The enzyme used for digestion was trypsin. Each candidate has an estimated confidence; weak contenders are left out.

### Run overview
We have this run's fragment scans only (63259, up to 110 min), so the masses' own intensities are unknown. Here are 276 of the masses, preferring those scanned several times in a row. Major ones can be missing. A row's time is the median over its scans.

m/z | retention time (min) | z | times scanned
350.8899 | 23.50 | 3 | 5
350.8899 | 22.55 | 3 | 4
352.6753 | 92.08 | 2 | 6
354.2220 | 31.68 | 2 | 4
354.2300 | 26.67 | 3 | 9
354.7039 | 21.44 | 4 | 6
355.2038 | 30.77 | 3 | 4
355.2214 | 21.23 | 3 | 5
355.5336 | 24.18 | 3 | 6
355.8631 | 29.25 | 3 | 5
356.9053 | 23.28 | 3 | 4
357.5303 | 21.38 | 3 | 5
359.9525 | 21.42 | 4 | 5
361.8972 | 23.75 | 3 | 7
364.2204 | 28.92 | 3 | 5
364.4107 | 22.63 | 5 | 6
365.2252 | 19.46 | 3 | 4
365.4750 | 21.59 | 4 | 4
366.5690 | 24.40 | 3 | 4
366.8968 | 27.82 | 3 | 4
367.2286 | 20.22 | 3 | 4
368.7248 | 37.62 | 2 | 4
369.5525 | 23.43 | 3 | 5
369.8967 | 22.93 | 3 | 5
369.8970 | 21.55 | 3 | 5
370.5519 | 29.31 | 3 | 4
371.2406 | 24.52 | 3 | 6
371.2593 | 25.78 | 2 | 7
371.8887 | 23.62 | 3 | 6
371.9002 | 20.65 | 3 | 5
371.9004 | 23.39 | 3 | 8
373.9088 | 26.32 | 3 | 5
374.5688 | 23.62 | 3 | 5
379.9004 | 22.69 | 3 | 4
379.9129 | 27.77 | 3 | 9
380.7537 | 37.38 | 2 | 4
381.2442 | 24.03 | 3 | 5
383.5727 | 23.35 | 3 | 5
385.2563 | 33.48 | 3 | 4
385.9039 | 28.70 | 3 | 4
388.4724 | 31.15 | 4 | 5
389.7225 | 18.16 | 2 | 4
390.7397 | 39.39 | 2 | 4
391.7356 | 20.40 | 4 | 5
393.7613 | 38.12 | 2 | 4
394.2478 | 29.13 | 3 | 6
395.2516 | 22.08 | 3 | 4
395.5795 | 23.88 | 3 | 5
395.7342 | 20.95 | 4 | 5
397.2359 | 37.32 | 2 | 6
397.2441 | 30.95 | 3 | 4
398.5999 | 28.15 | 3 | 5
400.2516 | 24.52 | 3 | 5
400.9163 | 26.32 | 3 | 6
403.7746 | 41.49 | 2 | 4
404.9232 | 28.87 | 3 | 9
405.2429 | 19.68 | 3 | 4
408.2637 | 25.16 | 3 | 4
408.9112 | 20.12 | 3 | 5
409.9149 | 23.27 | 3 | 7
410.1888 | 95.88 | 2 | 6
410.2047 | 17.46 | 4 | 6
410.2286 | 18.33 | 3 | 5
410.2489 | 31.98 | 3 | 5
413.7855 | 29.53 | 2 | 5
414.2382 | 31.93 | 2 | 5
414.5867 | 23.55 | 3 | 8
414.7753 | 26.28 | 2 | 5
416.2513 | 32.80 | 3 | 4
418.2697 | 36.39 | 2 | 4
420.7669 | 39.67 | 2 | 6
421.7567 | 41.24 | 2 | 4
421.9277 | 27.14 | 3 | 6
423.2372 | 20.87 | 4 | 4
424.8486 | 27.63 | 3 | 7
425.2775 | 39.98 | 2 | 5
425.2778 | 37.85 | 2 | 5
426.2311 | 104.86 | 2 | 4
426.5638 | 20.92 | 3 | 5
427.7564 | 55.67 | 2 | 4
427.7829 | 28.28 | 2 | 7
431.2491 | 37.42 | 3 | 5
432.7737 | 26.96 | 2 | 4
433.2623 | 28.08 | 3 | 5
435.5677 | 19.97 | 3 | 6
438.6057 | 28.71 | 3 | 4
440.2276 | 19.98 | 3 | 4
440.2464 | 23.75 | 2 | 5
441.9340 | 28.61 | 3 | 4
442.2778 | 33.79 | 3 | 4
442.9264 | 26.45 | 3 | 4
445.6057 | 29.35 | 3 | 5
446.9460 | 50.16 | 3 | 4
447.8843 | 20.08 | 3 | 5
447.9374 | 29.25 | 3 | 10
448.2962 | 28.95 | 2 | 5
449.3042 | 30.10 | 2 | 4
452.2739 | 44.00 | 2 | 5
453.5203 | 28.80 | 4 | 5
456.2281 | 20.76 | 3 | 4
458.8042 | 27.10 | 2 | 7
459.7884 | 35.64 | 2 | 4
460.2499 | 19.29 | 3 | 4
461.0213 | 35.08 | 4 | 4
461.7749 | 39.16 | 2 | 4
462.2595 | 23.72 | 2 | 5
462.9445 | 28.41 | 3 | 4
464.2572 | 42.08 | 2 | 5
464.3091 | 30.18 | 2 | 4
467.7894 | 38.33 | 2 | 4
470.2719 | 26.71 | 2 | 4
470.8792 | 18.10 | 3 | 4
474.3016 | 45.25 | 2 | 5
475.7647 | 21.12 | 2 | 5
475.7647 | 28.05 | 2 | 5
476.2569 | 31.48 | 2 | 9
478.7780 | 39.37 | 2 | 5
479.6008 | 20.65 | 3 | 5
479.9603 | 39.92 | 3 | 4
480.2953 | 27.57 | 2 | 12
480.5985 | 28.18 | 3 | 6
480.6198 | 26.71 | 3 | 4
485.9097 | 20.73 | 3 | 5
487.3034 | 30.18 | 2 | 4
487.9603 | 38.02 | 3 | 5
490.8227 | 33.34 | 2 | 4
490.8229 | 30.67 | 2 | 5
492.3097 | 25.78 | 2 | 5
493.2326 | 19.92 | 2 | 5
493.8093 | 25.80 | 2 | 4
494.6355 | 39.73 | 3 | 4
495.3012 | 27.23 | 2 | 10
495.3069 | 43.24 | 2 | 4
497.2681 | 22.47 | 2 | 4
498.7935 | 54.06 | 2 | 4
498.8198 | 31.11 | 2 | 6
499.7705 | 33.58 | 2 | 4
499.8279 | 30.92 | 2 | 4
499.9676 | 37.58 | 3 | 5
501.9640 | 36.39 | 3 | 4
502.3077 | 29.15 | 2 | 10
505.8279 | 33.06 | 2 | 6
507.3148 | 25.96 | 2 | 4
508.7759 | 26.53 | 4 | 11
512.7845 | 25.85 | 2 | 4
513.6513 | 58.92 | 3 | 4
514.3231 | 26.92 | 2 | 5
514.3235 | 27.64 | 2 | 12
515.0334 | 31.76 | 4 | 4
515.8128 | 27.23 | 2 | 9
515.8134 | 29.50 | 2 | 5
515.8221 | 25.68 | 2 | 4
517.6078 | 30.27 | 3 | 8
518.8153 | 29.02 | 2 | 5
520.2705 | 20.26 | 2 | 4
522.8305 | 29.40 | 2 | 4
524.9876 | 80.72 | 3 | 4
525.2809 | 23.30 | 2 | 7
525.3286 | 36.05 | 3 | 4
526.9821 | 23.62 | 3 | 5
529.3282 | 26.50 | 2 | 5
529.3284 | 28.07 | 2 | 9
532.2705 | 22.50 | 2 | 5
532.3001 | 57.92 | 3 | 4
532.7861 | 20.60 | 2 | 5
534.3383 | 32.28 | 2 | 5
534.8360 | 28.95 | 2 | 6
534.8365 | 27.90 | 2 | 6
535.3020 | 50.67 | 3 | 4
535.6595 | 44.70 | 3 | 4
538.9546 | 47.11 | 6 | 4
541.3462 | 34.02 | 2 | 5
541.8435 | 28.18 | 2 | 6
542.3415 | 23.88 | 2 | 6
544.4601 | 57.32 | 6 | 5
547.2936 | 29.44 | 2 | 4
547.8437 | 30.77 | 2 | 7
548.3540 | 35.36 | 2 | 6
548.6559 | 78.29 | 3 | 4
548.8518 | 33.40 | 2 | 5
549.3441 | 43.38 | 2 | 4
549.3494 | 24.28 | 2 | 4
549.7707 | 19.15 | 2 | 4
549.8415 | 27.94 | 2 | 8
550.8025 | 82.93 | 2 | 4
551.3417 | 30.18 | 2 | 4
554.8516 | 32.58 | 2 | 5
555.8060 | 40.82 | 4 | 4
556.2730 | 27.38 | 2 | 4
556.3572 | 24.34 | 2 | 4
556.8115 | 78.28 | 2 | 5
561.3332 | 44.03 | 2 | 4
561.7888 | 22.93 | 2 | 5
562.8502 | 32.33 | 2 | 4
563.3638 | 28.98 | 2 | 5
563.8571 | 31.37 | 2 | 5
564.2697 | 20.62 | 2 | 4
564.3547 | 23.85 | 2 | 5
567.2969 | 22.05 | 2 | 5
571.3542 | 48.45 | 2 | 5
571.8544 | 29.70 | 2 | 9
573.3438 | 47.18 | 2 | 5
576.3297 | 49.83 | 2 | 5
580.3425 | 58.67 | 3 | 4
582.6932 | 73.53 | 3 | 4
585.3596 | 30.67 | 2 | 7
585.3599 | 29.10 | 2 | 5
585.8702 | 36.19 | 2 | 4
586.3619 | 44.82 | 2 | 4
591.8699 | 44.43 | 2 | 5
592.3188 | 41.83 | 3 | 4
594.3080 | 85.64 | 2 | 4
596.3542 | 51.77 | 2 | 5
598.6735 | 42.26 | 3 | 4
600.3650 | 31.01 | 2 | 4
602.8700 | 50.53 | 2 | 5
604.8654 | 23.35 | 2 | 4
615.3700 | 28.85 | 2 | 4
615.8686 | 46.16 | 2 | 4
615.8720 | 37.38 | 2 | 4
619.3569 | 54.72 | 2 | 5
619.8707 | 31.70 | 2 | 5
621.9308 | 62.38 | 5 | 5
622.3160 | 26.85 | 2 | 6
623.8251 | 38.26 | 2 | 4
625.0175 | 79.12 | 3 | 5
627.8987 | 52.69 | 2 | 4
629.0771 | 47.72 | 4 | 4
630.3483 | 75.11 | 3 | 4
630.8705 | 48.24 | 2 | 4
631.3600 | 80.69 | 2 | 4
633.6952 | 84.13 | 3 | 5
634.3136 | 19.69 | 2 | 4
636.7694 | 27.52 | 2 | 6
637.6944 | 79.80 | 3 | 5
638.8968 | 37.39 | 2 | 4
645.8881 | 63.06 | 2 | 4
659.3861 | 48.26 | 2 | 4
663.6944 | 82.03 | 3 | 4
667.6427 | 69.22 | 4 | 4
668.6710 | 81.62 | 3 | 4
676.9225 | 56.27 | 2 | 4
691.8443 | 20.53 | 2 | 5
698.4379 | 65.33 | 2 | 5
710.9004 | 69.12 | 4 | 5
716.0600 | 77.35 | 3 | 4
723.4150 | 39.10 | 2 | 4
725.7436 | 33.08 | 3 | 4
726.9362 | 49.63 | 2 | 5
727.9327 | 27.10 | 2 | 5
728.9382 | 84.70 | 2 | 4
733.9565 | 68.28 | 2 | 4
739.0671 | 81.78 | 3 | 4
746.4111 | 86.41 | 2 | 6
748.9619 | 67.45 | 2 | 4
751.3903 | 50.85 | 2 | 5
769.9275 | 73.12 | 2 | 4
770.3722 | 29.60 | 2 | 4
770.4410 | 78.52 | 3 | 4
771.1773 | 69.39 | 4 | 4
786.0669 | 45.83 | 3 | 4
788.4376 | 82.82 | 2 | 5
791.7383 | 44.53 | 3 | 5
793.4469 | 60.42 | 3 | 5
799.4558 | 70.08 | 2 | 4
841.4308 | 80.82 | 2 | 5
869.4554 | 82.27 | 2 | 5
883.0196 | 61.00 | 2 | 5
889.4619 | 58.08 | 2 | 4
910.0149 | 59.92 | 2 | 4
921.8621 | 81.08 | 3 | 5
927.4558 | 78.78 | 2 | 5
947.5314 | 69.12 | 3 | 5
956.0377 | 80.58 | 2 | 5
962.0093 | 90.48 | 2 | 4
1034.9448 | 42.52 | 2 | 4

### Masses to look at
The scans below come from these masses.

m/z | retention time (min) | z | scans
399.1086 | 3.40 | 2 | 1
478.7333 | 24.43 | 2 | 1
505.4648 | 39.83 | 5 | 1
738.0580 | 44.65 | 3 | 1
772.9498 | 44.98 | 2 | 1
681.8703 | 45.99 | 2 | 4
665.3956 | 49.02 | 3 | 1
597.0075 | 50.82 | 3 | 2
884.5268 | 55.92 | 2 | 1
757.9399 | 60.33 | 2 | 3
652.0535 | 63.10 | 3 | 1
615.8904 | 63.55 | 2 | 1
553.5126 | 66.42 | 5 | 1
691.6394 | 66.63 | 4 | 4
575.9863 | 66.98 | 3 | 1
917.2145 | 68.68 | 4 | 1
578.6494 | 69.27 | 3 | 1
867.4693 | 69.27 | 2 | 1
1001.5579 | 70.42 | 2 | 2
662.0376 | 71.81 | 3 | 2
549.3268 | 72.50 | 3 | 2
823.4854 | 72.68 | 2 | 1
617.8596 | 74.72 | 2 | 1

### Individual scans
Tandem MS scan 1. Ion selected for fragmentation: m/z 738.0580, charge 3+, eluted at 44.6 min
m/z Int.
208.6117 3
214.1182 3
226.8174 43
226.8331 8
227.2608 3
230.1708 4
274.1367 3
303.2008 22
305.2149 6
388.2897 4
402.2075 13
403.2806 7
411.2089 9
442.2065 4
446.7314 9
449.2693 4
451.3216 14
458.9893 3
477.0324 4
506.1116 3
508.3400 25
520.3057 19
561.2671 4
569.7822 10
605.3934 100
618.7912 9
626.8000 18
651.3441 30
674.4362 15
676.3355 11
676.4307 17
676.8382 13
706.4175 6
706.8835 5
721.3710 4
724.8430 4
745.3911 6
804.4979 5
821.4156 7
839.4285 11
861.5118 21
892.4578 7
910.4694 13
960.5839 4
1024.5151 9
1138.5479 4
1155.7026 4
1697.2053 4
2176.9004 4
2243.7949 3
Labelled peaks: 451.3216 = y1 +K[TMTpro] | 508.3400 = y2 +G | 605.3934 = y3 +P | 303.2008 = y3^2 | 676.4307 = y4 +A | 804.4979 = y6 +GA | 861.5118 = y7 +G | 960.5839 = y8 +V | 449.2693 = b2 +[TMTpro]-SG | 520.3057 = b3 +A | 651.3441 = b4 +M | 839.4285 = b6 +ST | 910.4694 = b7 +A | 1024.5151 = b8 +N | 1138.5479 = b9 +N | 821.4156 = b6-H2O | 892.4578 = b7-H2O | 214.1182 = internal NV | 442.2065 = internal NNNV | 305.2149 = tag ion
Call: [TMTpro]-SGAMSTANNNVGGAAPGK[TMTpro] 99%

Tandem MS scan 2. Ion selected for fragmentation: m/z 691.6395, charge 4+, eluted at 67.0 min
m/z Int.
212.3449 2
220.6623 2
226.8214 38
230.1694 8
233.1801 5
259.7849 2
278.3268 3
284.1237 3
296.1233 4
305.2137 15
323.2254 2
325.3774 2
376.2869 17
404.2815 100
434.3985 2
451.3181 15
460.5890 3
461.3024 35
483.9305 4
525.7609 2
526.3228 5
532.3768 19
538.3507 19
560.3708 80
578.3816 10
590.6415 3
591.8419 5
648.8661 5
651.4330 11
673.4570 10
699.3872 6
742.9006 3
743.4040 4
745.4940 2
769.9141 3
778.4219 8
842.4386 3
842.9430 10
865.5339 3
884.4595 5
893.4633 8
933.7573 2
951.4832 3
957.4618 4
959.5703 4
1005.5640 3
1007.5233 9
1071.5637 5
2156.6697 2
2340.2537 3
Labelled peaks: 451.3181 = y1 +K[TMTpro] | 538.3507 = y2 +S | 651.4330 = y3 +L | 865.5339 = y5 +DV | 526.3228 = b4^2 | 591.8419 = b5^2 +M | 648.8661 = b6^2 +N | 699.3872 = b7^2 +T | 742.9006 = b8^2 +S | 778.4219 = b9^2 +A | 842.9430 = b10^2 +E | 893.4633 = b11^2 +T | 1007.5233 = b13^2 +ID | 769.9141 = b9-NH3^2 | 884.4595 = b11-H2O^2 | 305.2137 = tag ion | 743.4040 = b8^2+i
Call: [TMTpro]-EK[TMTpro]GQMNTSAETIDVLSK[TMTpro] 99%

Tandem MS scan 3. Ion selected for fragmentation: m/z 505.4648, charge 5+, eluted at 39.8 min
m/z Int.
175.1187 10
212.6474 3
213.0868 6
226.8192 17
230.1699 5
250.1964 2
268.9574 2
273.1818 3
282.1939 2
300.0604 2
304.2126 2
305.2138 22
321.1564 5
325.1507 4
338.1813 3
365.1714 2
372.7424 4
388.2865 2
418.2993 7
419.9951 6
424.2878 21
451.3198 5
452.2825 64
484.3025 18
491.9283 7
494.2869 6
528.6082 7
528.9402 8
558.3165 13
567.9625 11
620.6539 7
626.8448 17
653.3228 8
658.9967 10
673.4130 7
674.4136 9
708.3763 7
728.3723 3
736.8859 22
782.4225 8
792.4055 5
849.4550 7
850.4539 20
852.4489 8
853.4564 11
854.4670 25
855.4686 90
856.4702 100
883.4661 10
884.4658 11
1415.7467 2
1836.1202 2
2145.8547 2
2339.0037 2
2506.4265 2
Labelled peaks: 451.3198 = y1 +K[TMTpro] | 304.2126 = y2^2 +R | 372.7424 = y3^2 +H | 494.2869 = y5^2 +EN | 558.3165 = y6^2 +Q | 626.8448 = y7^2 +H | 1415.7467 = y8 +Y | 708.3763 = y8^2 | 736.8859 = y9^2 +G | 567.9625 = y11^3 +TQ | 620.6539 = y13^3 +GT | 658.9967 = y14^3 +N[Deamidated] | 452.2825 = b1 +[TMTpro]-F | 728.3723 = y9-NH3^2 | 792.4055 = y10-NH3^2 | 424.2878 = a1 | 305.2138 = tag ion
Call: [TMTpro]-FPN[Deamidated]GTTQGYHQENHRK[TMTpro] 85%; else [TMTpro]-FPNGTTQ[Deamidated]GYHQENHRK[TMTpro] 5%

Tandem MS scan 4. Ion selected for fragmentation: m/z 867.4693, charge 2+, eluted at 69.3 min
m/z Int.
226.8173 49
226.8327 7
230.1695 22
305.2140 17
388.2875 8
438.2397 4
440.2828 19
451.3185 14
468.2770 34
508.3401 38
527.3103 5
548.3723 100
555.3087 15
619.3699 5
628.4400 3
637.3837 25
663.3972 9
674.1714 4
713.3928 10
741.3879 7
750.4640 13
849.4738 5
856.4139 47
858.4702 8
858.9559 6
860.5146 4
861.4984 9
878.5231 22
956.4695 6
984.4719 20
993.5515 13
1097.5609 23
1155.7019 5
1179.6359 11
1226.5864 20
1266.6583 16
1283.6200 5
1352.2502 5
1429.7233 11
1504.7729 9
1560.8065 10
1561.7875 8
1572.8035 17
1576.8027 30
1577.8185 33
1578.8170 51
Labelled peaks: 451.3185 = y1 +K[TMTpro] | 508.3401 = y2 +G | 637.3837 = y3 +E | 750.4640 = y4 +L | 878.5231 = y5 +Q | 993.5515 = y6 +D | 1179.6359 = y7 +W | 1266.6583 = y8 +S | 468.2770 = b1 +[TMTpro]-Y | 555.3087 = b2 +S | 741.3879 = b3 +W | 856.4139 = b4 +D | 984.4719 = b5 +Q | 1097.5609 = b6 +L | 1283.6200 = b8 +EG | 619.3699 = y3-H2O | 860.5146 = y5-H2O | 861.4984 = y5-NH3 | 440.2828 = a1 | 527.3103 = a2 | 713.3928 = a3 | 858.4702 = precursor-H2O^2 | 858.9559 = precursor-NH3^2 | 305.2140 = tag ion
Call: [TMTpro]-YSWDQLEGK[TMTpro] 99%

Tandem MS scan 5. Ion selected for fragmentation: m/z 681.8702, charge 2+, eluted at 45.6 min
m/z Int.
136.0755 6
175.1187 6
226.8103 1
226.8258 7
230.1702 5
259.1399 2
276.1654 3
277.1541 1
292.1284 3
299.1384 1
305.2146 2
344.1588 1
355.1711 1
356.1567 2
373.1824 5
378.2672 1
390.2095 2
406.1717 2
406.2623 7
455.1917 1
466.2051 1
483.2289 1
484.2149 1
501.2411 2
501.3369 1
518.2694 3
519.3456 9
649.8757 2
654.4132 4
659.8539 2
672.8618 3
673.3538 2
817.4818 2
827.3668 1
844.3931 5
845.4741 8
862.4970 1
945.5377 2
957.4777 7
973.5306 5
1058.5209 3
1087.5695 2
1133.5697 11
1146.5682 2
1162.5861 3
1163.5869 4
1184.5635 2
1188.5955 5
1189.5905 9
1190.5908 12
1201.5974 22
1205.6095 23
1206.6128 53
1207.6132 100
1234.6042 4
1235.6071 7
Labelled peaks: 175.1187 = y1 +R | 276.1654 = y2 +T | 390.2095 = y3 +N | 518.2694 = y4 +Q | 844.3931 = y6 +YY | 957.4777 = y7 +L | 406.2623 = b1 +[TMTpro]-T | 519.3456 = b2 +L | 845.4741 = b4 +YY | 973.5306 = b5 +Q | 1087.5695 = b6 +N | 259.1399 = y2-NH3 | 373.1824 = y3-NH3 | 501.2411 = y4-NH3 | 827.3668 = y6-NH3 | 501.3369 = b2-H2O | 378.2672 = a1 | 654.4132 = a3 | 817.4818 = a4 | 945.5377 = a5 | 672.8618 = precursor-H2O^2 | 673.3538 = precursor-NH3^2 | 344.1588 = internal QNT | 406.1717 = internal YQN | 455.1917 = internal YYQ | 136.0755 = immonium Y | 305.2146 = tag ion
Call: [TMTpro]-TLYYQNTR 99%

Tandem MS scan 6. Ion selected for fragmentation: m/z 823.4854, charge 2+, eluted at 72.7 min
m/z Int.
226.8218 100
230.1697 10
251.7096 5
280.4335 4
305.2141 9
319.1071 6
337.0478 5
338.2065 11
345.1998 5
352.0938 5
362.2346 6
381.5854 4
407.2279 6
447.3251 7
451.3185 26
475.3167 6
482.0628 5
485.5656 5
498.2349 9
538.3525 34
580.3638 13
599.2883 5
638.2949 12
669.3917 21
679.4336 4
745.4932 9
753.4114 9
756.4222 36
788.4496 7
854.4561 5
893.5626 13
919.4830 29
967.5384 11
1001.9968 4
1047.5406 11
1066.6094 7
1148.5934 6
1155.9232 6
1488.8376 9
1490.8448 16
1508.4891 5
Labelled peaks: 451.3185 = y1 +K[TMTpro] | 580.3638 = y2 +E | 679.4336 = y3 +V | 893.5626 = y5 +TL | 362.2346 = b1 +[TMTpro]-G | 475.3167 = b2 +I | 753.4114 = b4 +YD | 854.4561 = b5 +T | 967.5384 = b6 +L | 1066.6094 = b7 +V | 447.3251 = a2 | 305.2141 = tag ion
Call: [TMTpro]-GIYDTLVEK[TMTpro] 99%

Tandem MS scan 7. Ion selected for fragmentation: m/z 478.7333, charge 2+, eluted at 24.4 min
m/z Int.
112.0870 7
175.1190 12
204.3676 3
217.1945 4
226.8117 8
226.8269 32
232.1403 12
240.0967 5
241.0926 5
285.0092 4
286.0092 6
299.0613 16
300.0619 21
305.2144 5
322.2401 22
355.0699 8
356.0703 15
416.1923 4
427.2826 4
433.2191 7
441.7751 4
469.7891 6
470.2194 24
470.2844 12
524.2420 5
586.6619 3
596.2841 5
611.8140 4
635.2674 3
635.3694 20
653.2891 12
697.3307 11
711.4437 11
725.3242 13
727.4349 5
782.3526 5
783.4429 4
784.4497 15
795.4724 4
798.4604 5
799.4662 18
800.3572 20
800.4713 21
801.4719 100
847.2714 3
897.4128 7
Labelled peaks: 175.1190 = y1 +R | 232.1403 = y2 +G | 524.2420 = y4 +YE | 653.2891 = y5 +E | 800.3572 = y6 +F | 433.2191 = b3 +RFE | 596.2841 = b4 +Y | 725.3242 = b5 +E | 782.3526 = b6 +G | 416.1923 = b3-NH3 | 697.3307 = a5 | 470.2194 = precursor-NH3^2 | 112.0870 = immonium R-NH3
Call: RFEYEGR 99%

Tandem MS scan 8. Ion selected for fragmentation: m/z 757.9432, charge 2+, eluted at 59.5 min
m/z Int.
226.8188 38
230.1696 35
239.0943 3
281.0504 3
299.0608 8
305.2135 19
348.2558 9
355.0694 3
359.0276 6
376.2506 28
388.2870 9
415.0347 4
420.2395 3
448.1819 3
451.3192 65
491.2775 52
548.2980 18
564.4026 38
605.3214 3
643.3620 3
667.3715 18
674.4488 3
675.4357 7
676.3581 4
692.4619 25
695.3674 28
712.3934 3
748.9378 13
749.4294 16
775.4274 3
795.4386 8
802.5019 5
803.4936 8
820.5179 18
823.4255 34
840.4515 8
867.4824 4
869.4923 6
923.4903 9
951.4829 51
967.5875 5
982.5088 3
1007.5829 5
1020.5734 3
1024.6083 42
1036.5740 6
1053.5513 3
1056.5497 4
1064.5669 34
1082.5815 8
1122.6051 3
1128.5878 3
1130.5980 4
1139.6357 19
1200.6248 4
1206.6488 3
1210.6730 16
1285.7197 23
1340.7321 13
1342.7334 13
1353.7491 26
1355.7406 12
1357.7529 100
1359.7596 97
Labelled peaks: 451.3192 = y1 +K[TMTpro] | 564.4026 = y2 +L | 692.4619 = y3 +Q | 820.5179 = y4 +Q | 967.5875 = y5 +F | 1024.6083 = y6 +G | 1139.6357 = y7 +D | 376.2506 = b1 +[TMTpro]-A | 491.2775 = b2 +D | 548.2980 = b3 +G | 695.3674 = b4 +F | 823.4255 = b5 +Q | 951.4829 = b6 +Q | 1064.5669 = b7 +L | 674.4488 = y3-H2O | 675.4357 = y3-NH3 | 803.4936 = y4-NH3 | 1007.5829 = y6-NH3 | 1122.6051 = y7-NH3 | 348.2558 = a1 | 667.3715 = a4 | 923.4903 = a6 | 1036.5740 = a7 | 748.9378 = precursor-H2O^2 | 749.4294 = precursor-NH3^2 | 448.1819 = internal DGFQ | 305.2135 = tag ion
Call: [TMTpro]-ADGFQQLK[TMTpro] 99%

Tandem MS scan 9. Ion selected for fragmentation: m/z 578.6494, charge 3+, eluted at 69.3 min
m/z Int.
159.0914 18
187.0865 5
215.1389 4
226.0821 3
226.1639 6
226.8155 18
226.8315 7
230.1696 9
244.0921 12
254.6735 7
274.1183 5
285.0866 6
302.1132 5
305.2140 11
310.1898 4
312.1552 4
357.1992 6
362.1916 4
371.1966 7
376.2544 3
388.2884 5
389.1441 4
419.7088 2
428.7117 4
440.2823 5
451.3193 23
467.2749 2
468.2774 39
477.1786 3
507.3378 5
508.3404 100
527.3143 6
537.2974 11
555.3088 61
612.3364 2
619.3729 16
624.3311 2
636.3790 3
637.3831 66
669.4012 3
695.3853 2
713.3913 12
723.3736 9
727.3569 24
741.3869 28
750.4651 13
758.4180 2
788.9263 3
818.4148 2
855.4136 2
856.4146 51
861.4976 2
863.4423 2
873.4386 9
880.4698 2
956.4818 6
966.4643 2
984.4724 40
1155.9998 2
Same neutral mass as scan 4, in a different charge state and at about the same time. Recurring here: scan 4's b2, b3, b4, b5, y1, y2, y3 and y4.
Labelled peaks: 451.3193 = y1 +K[TMTpro] | 226.1639 = y1^2 | 508.3404 = y2 +G | 254.6735 = y2^2 | 637.3831 = y3 +E | 750.4651 = y4 +L | 468.2774 = b1 +[TMTpro]-Y | 555.3088 = b2 +S | 741.3869 = b3 +W | 856.4146 = b4 +D | 984.4724 = b5 +Q | 619.3729 = y3-H2O | 310.1898 = y3-H2O^2 | 861.4976 = y5-NH3 | 537.2974 = b2-H2O | 723.3736 = b3-H2O | 966.4643 = b5-H2O | 440.2823 = a1 | 527.3143 = a2 | 713.3913 = a3 | 956.4818 = a5 | 244.0921 = internal DQ | 274.1183 = internal SW | 302.1132 = internal WD | 389.1441 = internal SWD | 159.0914 = immonium W | 305.2140 = tag ion
Call: [TMTpro]-YSWDQLEGK[TMTpro] 99%

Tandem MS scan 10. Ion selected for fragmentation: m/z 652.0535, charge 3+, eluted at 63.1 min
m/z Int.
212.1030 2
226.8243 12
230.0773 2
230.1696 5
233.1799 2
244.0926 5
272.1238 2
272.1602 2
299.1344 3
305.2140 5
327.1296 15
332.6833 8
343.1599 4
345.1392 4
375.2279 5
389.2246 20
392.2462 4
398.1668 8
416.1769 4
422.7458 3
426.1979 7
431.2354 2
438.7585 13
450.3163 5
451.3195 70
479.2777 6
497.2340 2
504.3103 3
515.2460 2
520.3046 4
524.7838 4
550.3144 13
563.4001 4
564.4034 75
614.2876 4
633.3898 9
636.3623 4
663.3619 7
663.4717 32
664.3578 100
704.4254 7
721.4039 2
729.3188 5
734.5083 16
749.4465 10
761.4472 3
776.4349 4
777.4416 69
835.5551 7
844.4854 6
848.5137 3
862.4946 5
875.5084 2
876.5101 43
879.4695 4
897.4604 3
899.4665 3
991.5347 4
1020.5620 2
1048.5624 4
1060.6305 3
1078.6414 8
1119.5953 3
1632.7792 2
Labelled peaks: 451.3195 = y1 +K[TMTpro] | 564.4034 = y2 +I | 663.4717 = y3 +V | 734.5083 = y4 +A | 835.5551 = y5 +T | 1078.6414 = y8 +N[Deamidated]GA | 392.2462 = b1 +[TMTpro]-S | 479.2777 = b2 +S | 550.3144 = b3 +A | 664.3578 = b4 +N | 777.4416 = b5 +I | 876.5101 = b6 +V | 991.5347 = b7 +N[Deamidated] | 1048.5624 = b8 +G | 1119.5953 = b9 +A | 1060.6305 = y8-H2O | 636.3623 = a4 | 749.4465 = a5 | 848.5137 = a6 | 1020.5620 = a8 | 244.0926 = internal N[Deamidated]GA | 272.1238 = internal VN[Deamidated]G | 272.1602 = internal TAV | 343.1599 = internal VN[Deamidated]GA | 345.1392 = internal N[Deamidated]GAT | 305.2140 = tag ion
Call: [TMTpro]-SSANIVN[Deamidated]GATAVIK[TMTpro] 99%

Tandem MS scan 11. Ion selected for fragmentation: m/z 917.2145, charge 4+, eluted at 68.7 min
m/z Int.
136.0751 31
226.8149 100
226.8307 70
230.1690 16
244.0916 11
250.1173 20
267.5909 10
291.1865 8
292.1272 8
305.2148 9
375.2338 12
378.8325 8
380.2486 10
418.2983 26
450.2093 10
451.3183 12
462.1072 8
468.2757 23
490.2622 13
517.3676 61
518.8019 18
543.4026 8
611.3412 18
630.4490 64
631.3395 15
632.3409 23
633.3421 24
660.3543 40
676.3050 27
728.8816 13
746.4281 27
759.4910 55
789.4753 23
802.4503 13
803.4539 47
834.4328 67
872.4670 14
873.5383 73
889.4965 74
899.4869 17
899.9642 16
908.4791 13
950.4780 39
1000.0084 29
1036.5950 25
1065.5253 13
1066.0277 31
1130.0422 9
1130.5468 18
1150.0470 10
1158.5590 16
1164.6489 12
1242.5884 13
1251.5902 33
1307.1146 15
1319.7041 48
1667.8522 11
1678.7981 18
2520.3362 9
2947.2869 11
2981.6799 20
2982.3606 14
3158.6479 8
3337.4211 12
Labelled peaks: 450.2093 = y4 | 676.3050 = y6 +PE | 1319.7041 = y9 +PNK[TMTpro] | 660.3543 = y9^2 | 728.8816 = y10^2 +H | 834.4328 = y12^2 +PN | 899.9642 = y13^2 +M | 950.4780 = y14^2 +T | 1000.0084 = y15^2 +V | 1065.5253 = y16^2 +M | 1130.0422 = y17^2 +E | 1158.5590 = y18^2 +G | 1251.5902 = y20^2 +GE | 418.2983 = b1 +[TMTpro]-L | 517.3676 = b2 +V | 630.4490 = b3 +I | 759.4910 = b4 +E | 873.5383 = b5 +N | 1036.5950 = b6 +Y | 1164.6489 = b7 +Q | 1150.0470 = y18-NH3^2 | 1242.5884 = y20-H2O^2 | 1307.1146 = y21-NH3^2 | 244.0916 = internal EN | 292.1272 = internal YQ | 136.0751 = immonium Y | 305.2148 = tag ion | 1066.0277 = y16^2+i | 1130.5468 = y17^2+i
Call: [TMTpro]-LVIENYQGEGEMVTMPNHPNK[TMTpro]PEMGSR 99%

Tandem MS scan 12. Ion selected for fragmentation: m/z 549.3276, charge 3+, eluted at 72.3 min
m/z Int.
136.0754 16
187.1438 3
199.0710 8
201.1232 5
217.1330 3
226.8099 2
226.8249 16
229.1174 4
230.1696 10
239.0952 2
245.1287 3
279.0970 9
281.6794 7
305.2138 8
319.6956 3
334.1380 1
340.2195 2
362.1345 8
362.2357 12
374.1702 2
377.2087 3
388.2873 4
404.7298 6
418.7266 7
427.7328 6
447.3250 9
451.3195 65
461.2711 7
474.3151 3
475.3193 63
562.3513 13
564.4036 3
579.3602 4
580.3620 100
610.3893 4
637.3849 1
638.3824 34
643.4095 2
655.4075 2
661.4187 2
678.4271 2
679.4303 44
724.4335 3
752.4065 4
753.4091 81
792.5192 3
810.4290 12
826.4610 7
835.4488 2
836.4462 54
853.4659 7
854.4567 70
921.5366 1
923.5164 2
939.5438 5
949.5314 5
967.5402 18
Same neutral mass as scan 6, at another charge and at about the same time. Shared peaks include scan 6's b1, b2, b4, b5, b6, y1, y2 and y3.
Labelled peaks: 451.3195 = y1 +K[TMTpro] | 580.3620 = y2 +E | 679.4303 = y3 +V | 340.2195 = y3^2 | 792.5192 = y4 +L | 362.2357 = b1 +[TMTpro]-G | 475.3193 = b2 +I | 638.3824 = b3 +Y | 753.4091 = b4 +D | 854.4567 = b5 +T | 967.5402 = b6 +L | 562.3513 = y2-H2O | 281.6794 = y2-H2O^2 | 661.4187 = y3-H2O | 836.4462 = b5-H2O | 949.5314 = b6-H2O | 447.3250 = a2 | 610.3893 = a3 | 826.4610 = a5 | 939.5438 = a6 | 201.1232 = internal VE-CO | 229.1174 = internal VE | 279.0970 = internal YD | 136.0754 = immonium Y | 305.2138 = tag ion
Call: [TMTpro]-GIYDTLVEK[TMTpro] 99%

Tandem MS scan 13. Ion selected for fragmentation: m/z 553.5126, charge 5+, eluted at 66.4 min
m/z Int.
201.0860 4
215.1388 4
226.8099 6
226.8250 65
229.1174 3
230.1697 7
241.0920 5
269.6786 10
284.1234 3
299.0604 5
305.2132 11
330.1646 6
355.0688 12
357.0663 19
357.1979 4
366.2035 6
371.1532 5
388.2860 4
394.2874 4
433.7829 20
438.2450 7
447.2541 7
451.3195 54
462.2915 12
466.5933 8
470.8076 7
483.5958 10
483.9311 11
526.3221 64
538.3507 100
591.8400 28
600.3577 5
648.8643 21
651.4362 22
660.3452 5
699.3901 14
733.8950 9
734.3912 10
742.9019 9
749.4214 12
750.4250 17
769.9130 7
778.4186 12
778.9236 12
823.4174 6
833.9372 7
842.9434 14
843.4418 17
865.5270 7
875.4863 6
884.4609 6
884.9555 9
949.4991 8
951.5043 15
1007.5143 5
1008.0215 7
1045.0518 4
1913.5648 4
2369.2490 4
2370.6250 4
The same neutral mass as scan 2, at another charge. The peaks in common include scan 2's b8^2, b9^2, b10^2, b13^2, y1, y2, y3 and y5.
Labelled peaks: 451.3195 = y1 +K[TMTpro] | 538.3507 = y2 +S | 269.6786 = y2^2 | 651.4362 = y3 +L | 865.5270 = y5 +DV | 949.4991 = y15^2 | 433.7829 = b2^2 +[TMTpro]-EK[TMTpro] | 462.2915 = b3^2 +G | 526.3221 = b4^2 +Q | 591.8400 = b5^2 +M | 648.8643 = b6^2 +N | 699.3901 = b7^2 +T | 742.9019 = b8^2 +S | 778.4186 = b9^2 +A | 842.9434 = b10^2 +E | 1007.5143 = b13^2 +TID | 733.8950 = b8-H2O^2 | 734.3912 = b8-NH3^2 | 769.9130 = b9-NH3^2 | 833.9372 = b10-H2O^2 | 884.4609 = b11-H2O^2 | 884.9555 = b11-NH3^2 | 201.0860 = internal AE | 215.1388 = internal TI | 229.1174 = internal ID | 330.1646 = internal TID | 305.2132 = tag ion | 778.9236 = b9^2+i | 843.4418 = b10^2+i | 1008.0215 = b13^2+i
Call: [TMTpro]-EK[TMTpro]GQMNTSAETIDVLSK[TMTpro] 99%

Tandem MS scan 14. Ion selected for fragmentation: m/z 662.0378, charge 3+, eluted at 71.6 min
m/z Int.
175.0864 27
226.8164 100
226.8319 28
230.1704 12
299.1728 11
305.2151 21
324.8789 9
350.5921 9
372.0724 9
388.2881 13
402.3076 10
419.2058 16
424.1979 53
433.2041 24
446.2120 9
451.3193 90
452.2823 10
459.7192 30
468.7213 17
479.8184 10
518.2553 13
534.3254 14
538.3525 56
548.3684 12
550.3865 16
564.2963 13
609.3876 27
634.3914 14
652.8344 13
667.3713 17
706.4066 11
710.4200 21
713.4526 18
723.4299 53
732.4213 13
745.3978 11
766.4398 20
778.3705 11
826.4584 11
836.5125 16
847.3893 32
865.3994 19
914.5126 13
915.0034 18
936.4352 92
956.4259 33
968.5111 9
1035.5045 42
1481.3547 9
Labelled peaks: 451.3193 = y1 +K[TMTpro] | 538.3525 = y2 +S | 609.3876 = y3 +A | 723.4299 = y4 +N | 836.5125 = y5 +I | 452.2823 = b1 +[TMTpro]-F | 778.3705 = b4 +D[Dehydrated]DN | 865.3994 = b5 +S | 936.4352 = b6 +A | 1035.5045 = b7 +V | 706.4066 = y4-NH3 | 847.3893 = b5-H2O | 299.1728 = internal INA | 305.2151 = tag ion
Call: [TMTpro]-FD[Dehydrated]DNSAVLINASK[TMTpro] 45%; else [TMTpro]-FDD[Dehydrated]NSAVLINASK[TMTpro] 45%; else other 10%
Localization is not certain.

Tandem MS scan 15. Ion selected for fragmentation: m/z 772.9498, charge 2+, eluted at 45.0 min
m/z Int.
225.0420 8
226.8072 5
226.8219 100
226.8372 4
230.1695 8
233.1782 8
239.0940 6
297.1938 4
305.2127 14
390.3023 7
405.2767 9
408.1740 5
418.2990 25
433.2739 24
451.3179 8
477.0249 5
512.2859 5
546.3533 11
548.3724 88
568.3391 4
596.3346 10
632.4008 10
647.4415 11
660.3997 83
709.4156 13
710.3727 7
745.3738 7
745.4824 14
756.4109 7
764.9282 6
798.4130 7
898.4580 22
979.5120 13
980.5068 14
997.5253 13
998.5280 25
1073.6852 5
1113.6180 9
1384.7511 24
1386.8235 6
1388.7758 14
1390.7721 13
Labelled peaks: 451.3179 = y1 +K[TMTpro] | 548.3724 = y2 +P | 647.4415 = y3 +V | 433.2739 = b1 +[TMTpro]-Q | 596.3346 = b2 +Y | 710.3727 = b3 +N | 898.4580 = b5 +ST | 997.5253 = b6 +V | 979.5120 = b6-H2O | 980.5068 = b6-NH3 | 405.2767 = a1 | 568.3391 = a2 | 305.2127 = tag ion
Call: [TMTpro]-QYNSTVPK[TMTpro] 99%

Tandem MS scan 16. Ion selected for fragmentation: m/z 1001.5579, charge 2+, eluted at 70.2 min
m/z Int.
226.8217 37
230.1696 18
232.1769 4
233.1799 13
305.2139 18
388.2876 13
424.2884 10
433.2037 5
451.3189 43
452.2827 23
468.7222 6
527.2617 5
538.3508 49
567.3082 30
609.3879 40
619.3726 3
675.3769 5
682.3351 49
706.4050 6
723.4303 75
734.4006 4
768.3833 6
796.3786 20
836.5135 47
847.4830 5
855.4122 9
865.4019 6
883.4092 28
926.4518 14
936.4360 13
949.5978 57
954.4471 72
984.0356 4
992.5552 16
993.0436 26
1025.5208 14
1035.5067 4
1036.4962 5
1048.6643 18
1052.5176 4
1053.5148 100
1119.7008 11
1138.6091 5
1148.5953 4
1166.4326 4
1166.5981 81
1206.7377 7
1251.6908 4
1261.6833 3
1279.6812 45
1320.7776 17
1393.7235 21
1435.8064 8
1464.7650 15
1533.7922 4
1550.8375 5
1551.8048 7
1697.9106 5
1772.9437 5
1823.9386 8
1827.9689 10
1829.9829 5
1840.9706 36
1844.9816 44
Labelled peaks: 451.3189 = y1 +K[TMTpro] | 538.3508 = y2 +S | 609.3879 = y3 +A | 723.4303 = y4 +N | 836.5135 = y5 +I | 949.5978 = y6 +L | 1048.6643 = y7 +V | 1119.7008 = y8 +A | 1206.7377 = y9 +S | 1320.7776 = y10 +N | 1435.8064 = y11 +D | 1550.8375 = y12 +D | 452.2827 = b1 +[TMTpro]-F | 567.3082 = b2 +D | 682.3351 = b3 +D | 796.3786 = b4 +N | 883.4092 = b5 +S | 954.4471 = b6 +A | 1053.5148 = b7 +V | 1166.5981 = b8 +L | 1279.6812 = b9 +I | 1393.7235 = b10 +N | 1464.7650 = b11 +A | 1551.8048 = b12 +S | 706.4050 = y4-NH3 | 865.4019 = b5-H2O | 936.4360 = b6-H2O | 1035.5067 = b7-H2O | 1036.4962 = b7-NH3 | 1148.5953 = b8-H2O | 1261.6833 = b9-H2O | 1533.7922 = b12-H2O | 424.2884 = a1 | 768.3833 = a4 | 855.4122 = a5 | 926.4518 = a6 | 1025.5208 = a7 | 1138.6091 = a8 | 1251.6908 = a9 | 992.5552 = precursor-H2O^2 | 993.0436 = precursor-NH3^2 | 305.2139 = tag ion
Call: [TMTpro]-FDDNSAVLINASK[TMTpro] 99%

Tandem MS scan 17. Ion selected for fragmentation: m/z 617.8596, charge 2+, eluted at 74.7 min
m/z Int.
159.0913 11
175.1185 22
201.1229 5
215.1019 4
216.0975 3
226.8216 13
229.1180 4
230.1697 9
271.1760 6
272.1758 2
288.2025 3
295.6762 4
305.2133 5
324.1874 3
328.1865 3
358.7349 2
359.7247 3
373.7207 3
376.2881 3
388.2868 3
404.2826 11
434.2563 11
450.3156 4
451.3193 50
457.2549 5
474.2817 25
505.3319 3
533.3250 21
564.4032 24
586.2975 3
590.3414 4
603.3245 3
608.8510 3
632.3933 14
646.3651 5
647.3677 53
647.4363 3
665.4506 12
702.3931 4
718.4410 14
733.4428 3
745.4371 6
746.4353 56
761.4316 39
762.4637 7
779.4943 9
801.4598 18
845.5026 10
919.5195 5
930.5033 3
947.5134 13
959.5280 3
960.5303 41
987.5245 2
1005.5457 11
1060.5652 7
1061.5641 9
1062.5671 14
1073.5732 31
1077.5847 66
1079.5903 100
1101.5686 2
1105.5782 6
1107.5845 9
Labelled peaks: 175.1185 = y1 +R | 288.2025 = y2 +L | 474.2817 = y3 +W | 603.3245 = y4 +E | 702.3931 = y5 +V | 801.4598 = y6 +V | 434.2563 = b1 +[TMTpro]-E | 533.3250 = b2 +V | 632.3933 = b3 +V | 761.4316 = b4 +E | 947.5134 = b5 +W | 271.1760 = y2-NH3 | 457.2549 = y3-NH3 | 586.2975 = y4-NH3 | 505.3319 = a2 | 733.4428 = a4 | 919.5195 = a5 | 608.8510 = precursor-H2O^2 | 328.1865 = internal VVE | 159.0913 = immonium W | 305.2133 = tag ion
Call: [TMTpro]-EVVEWLR 99%
Likely also present: [TMTpro]-VEGGVVDLNTLK[TMTpro], 3+, precursor 618.04. Ions: 451.3193 = y1 | 564.4032 = y2 | 647.3677 = b4 | 665.4506 = y3 | 746.4353 = b5 | 779.4943 = y4 | 845.5026 = b6 | 960.5303 = b7

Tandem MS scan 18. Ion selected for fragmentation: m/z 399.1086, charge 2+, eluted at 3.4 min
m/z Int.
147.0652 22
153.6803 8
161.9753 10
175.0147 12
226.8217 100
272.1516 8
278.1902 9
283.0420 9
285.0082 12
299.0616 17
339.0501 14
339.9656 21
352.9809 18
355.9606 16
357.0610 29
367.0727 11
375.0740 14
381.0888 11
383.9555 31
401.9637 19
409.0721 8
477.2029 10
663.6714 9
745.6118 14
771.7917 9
Labelled peaks: none
Call: unassigned

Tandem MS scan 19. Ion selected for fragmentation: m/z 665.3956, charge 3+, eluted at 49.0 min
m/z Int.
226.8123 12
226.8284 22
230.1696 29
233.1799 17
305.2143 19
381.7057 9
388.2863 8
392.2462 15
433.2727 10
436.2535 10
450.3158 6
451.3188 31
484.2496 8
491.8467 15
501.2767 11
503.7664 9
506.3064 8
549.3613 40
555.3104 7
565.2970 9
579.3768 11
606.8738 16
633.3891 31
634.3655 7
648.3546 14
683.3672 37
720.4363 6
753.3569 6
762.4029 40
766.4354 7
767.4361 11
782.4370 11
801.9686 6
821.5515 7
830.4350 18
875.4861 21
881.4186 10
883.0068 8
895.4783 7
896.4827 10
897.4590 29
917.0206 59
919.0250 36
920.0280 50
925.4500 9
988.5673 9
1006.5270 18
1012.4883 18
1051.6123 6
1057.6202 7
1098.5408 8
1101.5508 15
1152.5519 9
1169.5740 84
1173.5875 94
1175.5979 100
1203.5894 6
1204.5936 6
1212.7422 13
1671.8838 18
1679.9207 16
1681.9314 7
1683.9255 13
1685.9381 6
Labelled peaks: 451.3188 = y1 +K[TMTpro] | 491.8467 = y3^2 +VK[TMTpro] | 549.3613 = y4^2 +D | 1212.7422 = y5 +N[Deamidated] | 606.8738 = y5^2 | 720.4363 = y7^2 +QV | 801.9686 = y8^2 +Y | 392.2462 = b1 +[TMTpro]-S | 555.3104 = b2 +Y | 683.3672 = b3 +Q | 782.4370 = b4 +V | 897.4590 = b5 +N[Deamidated] | 1012.4883 = b6 +D | 305.2143 = tag ion
Call: [TMTpro]-SYQVN[Deamidated]DVK[TMTpro]K[TMTpro] 99%

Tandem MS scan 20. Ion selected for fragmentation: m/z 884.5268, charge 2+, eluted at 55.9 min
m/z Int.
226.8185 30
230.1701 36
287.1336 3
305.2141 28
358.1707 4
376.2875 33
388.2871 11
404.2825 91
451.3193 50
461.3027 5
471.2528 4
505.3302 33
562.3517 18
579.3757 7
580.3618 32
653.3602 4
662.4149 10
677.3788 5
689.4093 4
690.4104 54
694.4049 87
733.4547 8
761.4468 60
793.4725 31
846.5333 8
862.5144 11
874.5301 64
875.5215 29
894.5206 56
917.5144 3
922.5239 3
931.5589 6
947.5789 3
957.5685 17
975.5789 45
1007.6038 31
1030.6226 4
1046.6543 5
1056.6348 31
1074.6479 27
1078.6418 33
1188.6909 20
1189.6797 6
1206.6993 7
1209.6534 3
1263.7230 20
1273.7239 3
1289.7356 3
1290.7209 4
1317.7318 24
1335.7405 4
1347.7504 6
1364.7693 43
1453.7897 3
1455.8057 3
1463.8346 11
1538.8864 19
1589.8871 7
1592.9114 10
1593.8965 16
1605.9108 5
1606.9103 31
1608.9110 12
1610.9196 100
Labelled peaks: 451.3193 = y1 +K[TMTpro] | 580.3618 = y2 +E | 694.4049 = y3 +N | 793.4725 = y4 +V | 894.5206 = y5 +T | 1007.6038 = y6 +L | 1078.6418 = y7 +A | 1206.6993 = y8 +Q | 1263.7230 = y9 +G | 1364.7693 = y10 +T | 404.2825 = b1 +[TMTpro]-V | 505.3302 = b2 +T | 562.3517 = b3 +G | 690.4104 = b4 +Q | 761.4468 = b5 +A | 874.5301 = b6 +L | 975.5789 = b7 +T | 1074.6479 = b8 +V | 1188.6909 = b9 +N | 1317.7318 = b10 +E | 677.3788 = y3-NH3 | 1189.6797 = y8-NH3 | 1347.7504 = y10-NH3 | 957.5685 = b7-H2O | 1056.6348 = b8-H2O | 376.2875 = a1 | 662.4149 = a4 | 733.4547 = a5 | 846.5333 = a6 | 947.5789 = a7 | 1046.6543 = a8 | 1289.7356 = a10 | 875.5215 = precursor-H2O^2 | 287.1336 = internal TGQ | 358.1707 = internal TGQA | 305.2141 = tag ion
Call: [TMTpro]-VTGQALTVNEK[TMTpro] 99%

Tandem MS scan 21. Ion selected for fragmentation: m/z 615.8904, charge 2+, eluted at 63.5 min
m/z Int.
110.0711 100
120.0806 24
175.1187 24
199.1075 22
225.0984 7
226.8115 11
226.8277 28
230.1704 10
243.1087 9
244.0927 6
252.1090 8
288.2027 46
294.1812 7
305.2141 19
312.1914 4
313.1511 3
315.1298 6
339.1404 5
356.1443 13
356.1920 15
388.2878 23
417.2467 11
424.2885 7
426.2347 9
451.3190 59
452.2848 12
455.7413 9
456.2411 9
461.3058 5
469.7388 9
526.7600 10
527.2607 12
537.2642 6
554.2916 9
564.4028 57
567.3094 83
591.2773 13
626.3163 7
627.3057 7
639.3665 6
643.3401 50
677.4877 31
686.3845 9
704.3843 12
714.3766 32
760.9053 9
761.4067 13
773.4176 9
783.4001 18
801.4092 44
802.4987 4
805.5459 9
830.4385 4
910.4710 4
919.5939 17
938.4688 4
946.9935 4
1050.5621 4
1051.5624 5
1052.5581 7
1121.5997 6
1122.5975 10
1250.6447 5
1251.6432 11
Labelled peaks: 451.3190 = y1 +K[TMTpro] | 564.4028 = y2 +I | 677.4877 = y3 +L | 805.5459 = y4 +Q | 919.5939 = y5 +N | 199.1075 = b2 +PT | 312.1914 = b3 +I | 426.2347 = b4 +N | 554.2916 = b5 +Q | 294.1812 = b3-H2O | 537.2642 = b5-NH3 | 356.1920 = internal INQ | 305.2141 = tag ion
Call: PTINQLIK[TMTpro] 99%

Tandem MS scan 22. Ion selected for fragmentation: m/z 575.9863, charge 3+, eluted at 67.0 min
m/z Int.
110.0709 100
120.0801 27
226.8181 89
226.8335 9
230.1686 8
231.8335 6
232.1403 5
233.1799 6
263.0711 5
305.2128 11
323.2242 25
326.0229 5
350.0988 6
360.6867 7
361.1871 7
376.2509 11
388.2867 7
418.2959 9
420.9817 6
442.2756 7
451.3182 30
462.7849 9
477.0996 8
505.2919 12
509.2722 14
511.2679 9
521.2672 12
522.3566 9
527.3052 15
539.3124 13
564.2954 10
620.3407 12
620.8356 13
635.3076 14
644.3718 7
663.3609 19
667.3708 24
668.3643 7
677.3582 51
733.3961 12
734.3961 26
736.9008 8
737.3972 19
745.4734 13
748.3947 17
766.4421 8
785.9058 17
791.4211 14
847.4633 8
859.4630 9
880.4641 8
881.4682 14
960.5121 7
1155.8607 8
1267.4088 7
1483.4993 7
Labelled peaks: 644.3718 = y5 | 859.4630 = y7 +TN | 960.5121 = y8 +T | 376.2509 = b1 +[TMTpro]-A | 539.3124 = b2 +Y | 667.3708 = b3 +Q | 766.4421 = b4 +V | 305.2128 = tag ion
Call: [TMTpro]-AYQVTTNILNER 90%
Likely also present: [TMTpro]-SGDVAFVINTTSGR, 3+, precursor 576.65. Ions: 232.1403 = y2 | 521.2672 = y5 | 564.2954 = b3 | 635.3076 = y6 | 663.3609 = b4 | 734.3961 = b5 | 748.3947 = y7 | 847.4633 = y8 | 881.4682 = b6

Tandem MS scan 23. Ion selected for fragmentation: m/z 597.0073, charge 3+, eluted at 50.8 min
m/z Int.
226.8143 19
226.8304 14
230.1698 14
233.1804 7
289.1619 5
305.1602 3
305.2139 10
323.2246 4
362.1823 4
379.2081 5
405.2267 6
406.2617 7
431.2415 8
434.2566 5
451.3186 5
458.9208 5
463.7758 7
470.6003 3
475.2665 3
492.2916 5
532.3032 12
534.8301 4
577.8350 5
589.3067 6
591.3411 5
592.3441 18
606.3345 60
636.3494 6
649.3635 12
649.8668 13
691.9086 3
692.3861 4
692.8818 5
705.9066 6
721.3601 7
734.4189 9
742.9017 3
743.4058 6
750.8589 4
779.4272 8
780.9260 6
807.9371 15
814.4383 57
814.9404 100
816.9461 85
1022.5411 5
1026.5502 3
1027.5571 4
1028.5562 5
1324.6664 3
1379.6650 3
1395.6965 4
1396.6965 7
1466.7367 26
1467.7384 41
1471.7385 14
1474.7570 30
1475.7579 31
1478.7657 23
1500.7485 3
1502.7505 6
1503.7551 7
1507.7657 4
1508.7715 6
Labelled peaks: 379.2081 = y3 +GFR | 492.2916 = y4 +L | 606.3345 = y5 +N | 721.3601 = y6 +D | 692.3861 = y9^2 +TEK[TMTpro] | 406.2617 = b1 +[TMTpro]-T | 636.3494 = b3 +TE | 534.8301 = b4^2 +K[TMTpro] | 592.3441 = b5^2 +D | 649.3635 = b6^2 +N | 705.9066 = b7^2 +L | 734.4189 = b8^2 +G | 305.1602 = y2-NH3 | 362.1823 = y3-NH3 | 475.2665 = y4-NH3 | 589.3067 = y5-NH3 | 305.2139 = tag ion | 649.8668 = b6^2+i | 692.8818 = y9^2+i
Call: [TMTpro]-TTEK[TMTpro]DNLGFR 99%

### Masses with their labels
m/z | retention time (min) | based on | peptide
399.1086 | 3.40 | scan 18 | unlabelled
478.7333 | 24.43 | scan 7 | RFEYEGR
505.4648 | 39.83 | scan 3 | [TMTpro]-FPN[Deamidated]GTTQGYHQENHRK[TMTpro]
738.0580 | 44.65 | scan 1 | [TMTpro]-SGAMSTANNNVGGAAPGK[TMTpro]
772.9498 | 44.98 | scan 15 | [TMTpro]-QYNSTVPK[TMTpro]
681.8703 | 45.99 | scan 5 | [TMTpro]-TLYYQNTR
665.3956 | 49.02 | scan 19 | [TMTpro]-SYQVN[Deamidated]DVK[TMTpro]K[TMTpro]
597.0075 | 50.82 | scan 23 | [TMTpro]-TTEK[TMTpro]DNLGFR
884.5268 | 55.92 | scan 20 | [TMTpro]-VTGQALTVNEK[TMTpro]
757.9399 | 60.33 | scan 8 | [TMTpro]-ADGFQQLK[TMTpro]
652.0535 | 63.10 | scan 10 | [TMTpro]-SSANIVN[Deamidated]GATAVIK[TMTpro]
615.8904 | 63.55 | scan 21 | PTINQLIK[TMTpro]
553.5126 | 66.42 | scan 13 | [TMTpro]-EK[TMTpro]GQMNTSAETIDVLSK[TMTpro]
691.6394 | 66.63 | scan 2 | [TMTpro]-EK[TMTpro]GQMNTSAETIDVLSK[TMTpro]
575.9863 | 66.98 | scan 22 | [TMTpro]-AYQVTTNILNER
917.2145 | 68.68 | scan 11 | [TMTpro]-LVIENYQGEGEMVTMPNHPNK[TMTpro]PEMGSR
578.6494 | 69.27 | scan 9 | [TMTpro]-YSWDQLEGK[TMTpro]
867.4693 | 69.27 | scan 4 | [TMTpro]-YSWDQLEGK[TMTpro]
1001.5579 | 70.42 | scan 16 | [TMTpro]-FDDNSAVLINASK[TMTpro]
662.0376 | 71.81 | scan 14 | [TMTpro]-FD[Dehydrated]DNSAVLINASK[TMTpro] (site uncertain)
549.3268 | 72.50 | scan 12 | [TMTpro]-GIYDTLVEK[TMTpro]
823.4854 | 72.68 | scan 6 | [TMTpro]-GIYDTLVEK[TMTpro]
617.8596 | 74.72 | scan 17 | [TMTpro]-EVVEWLR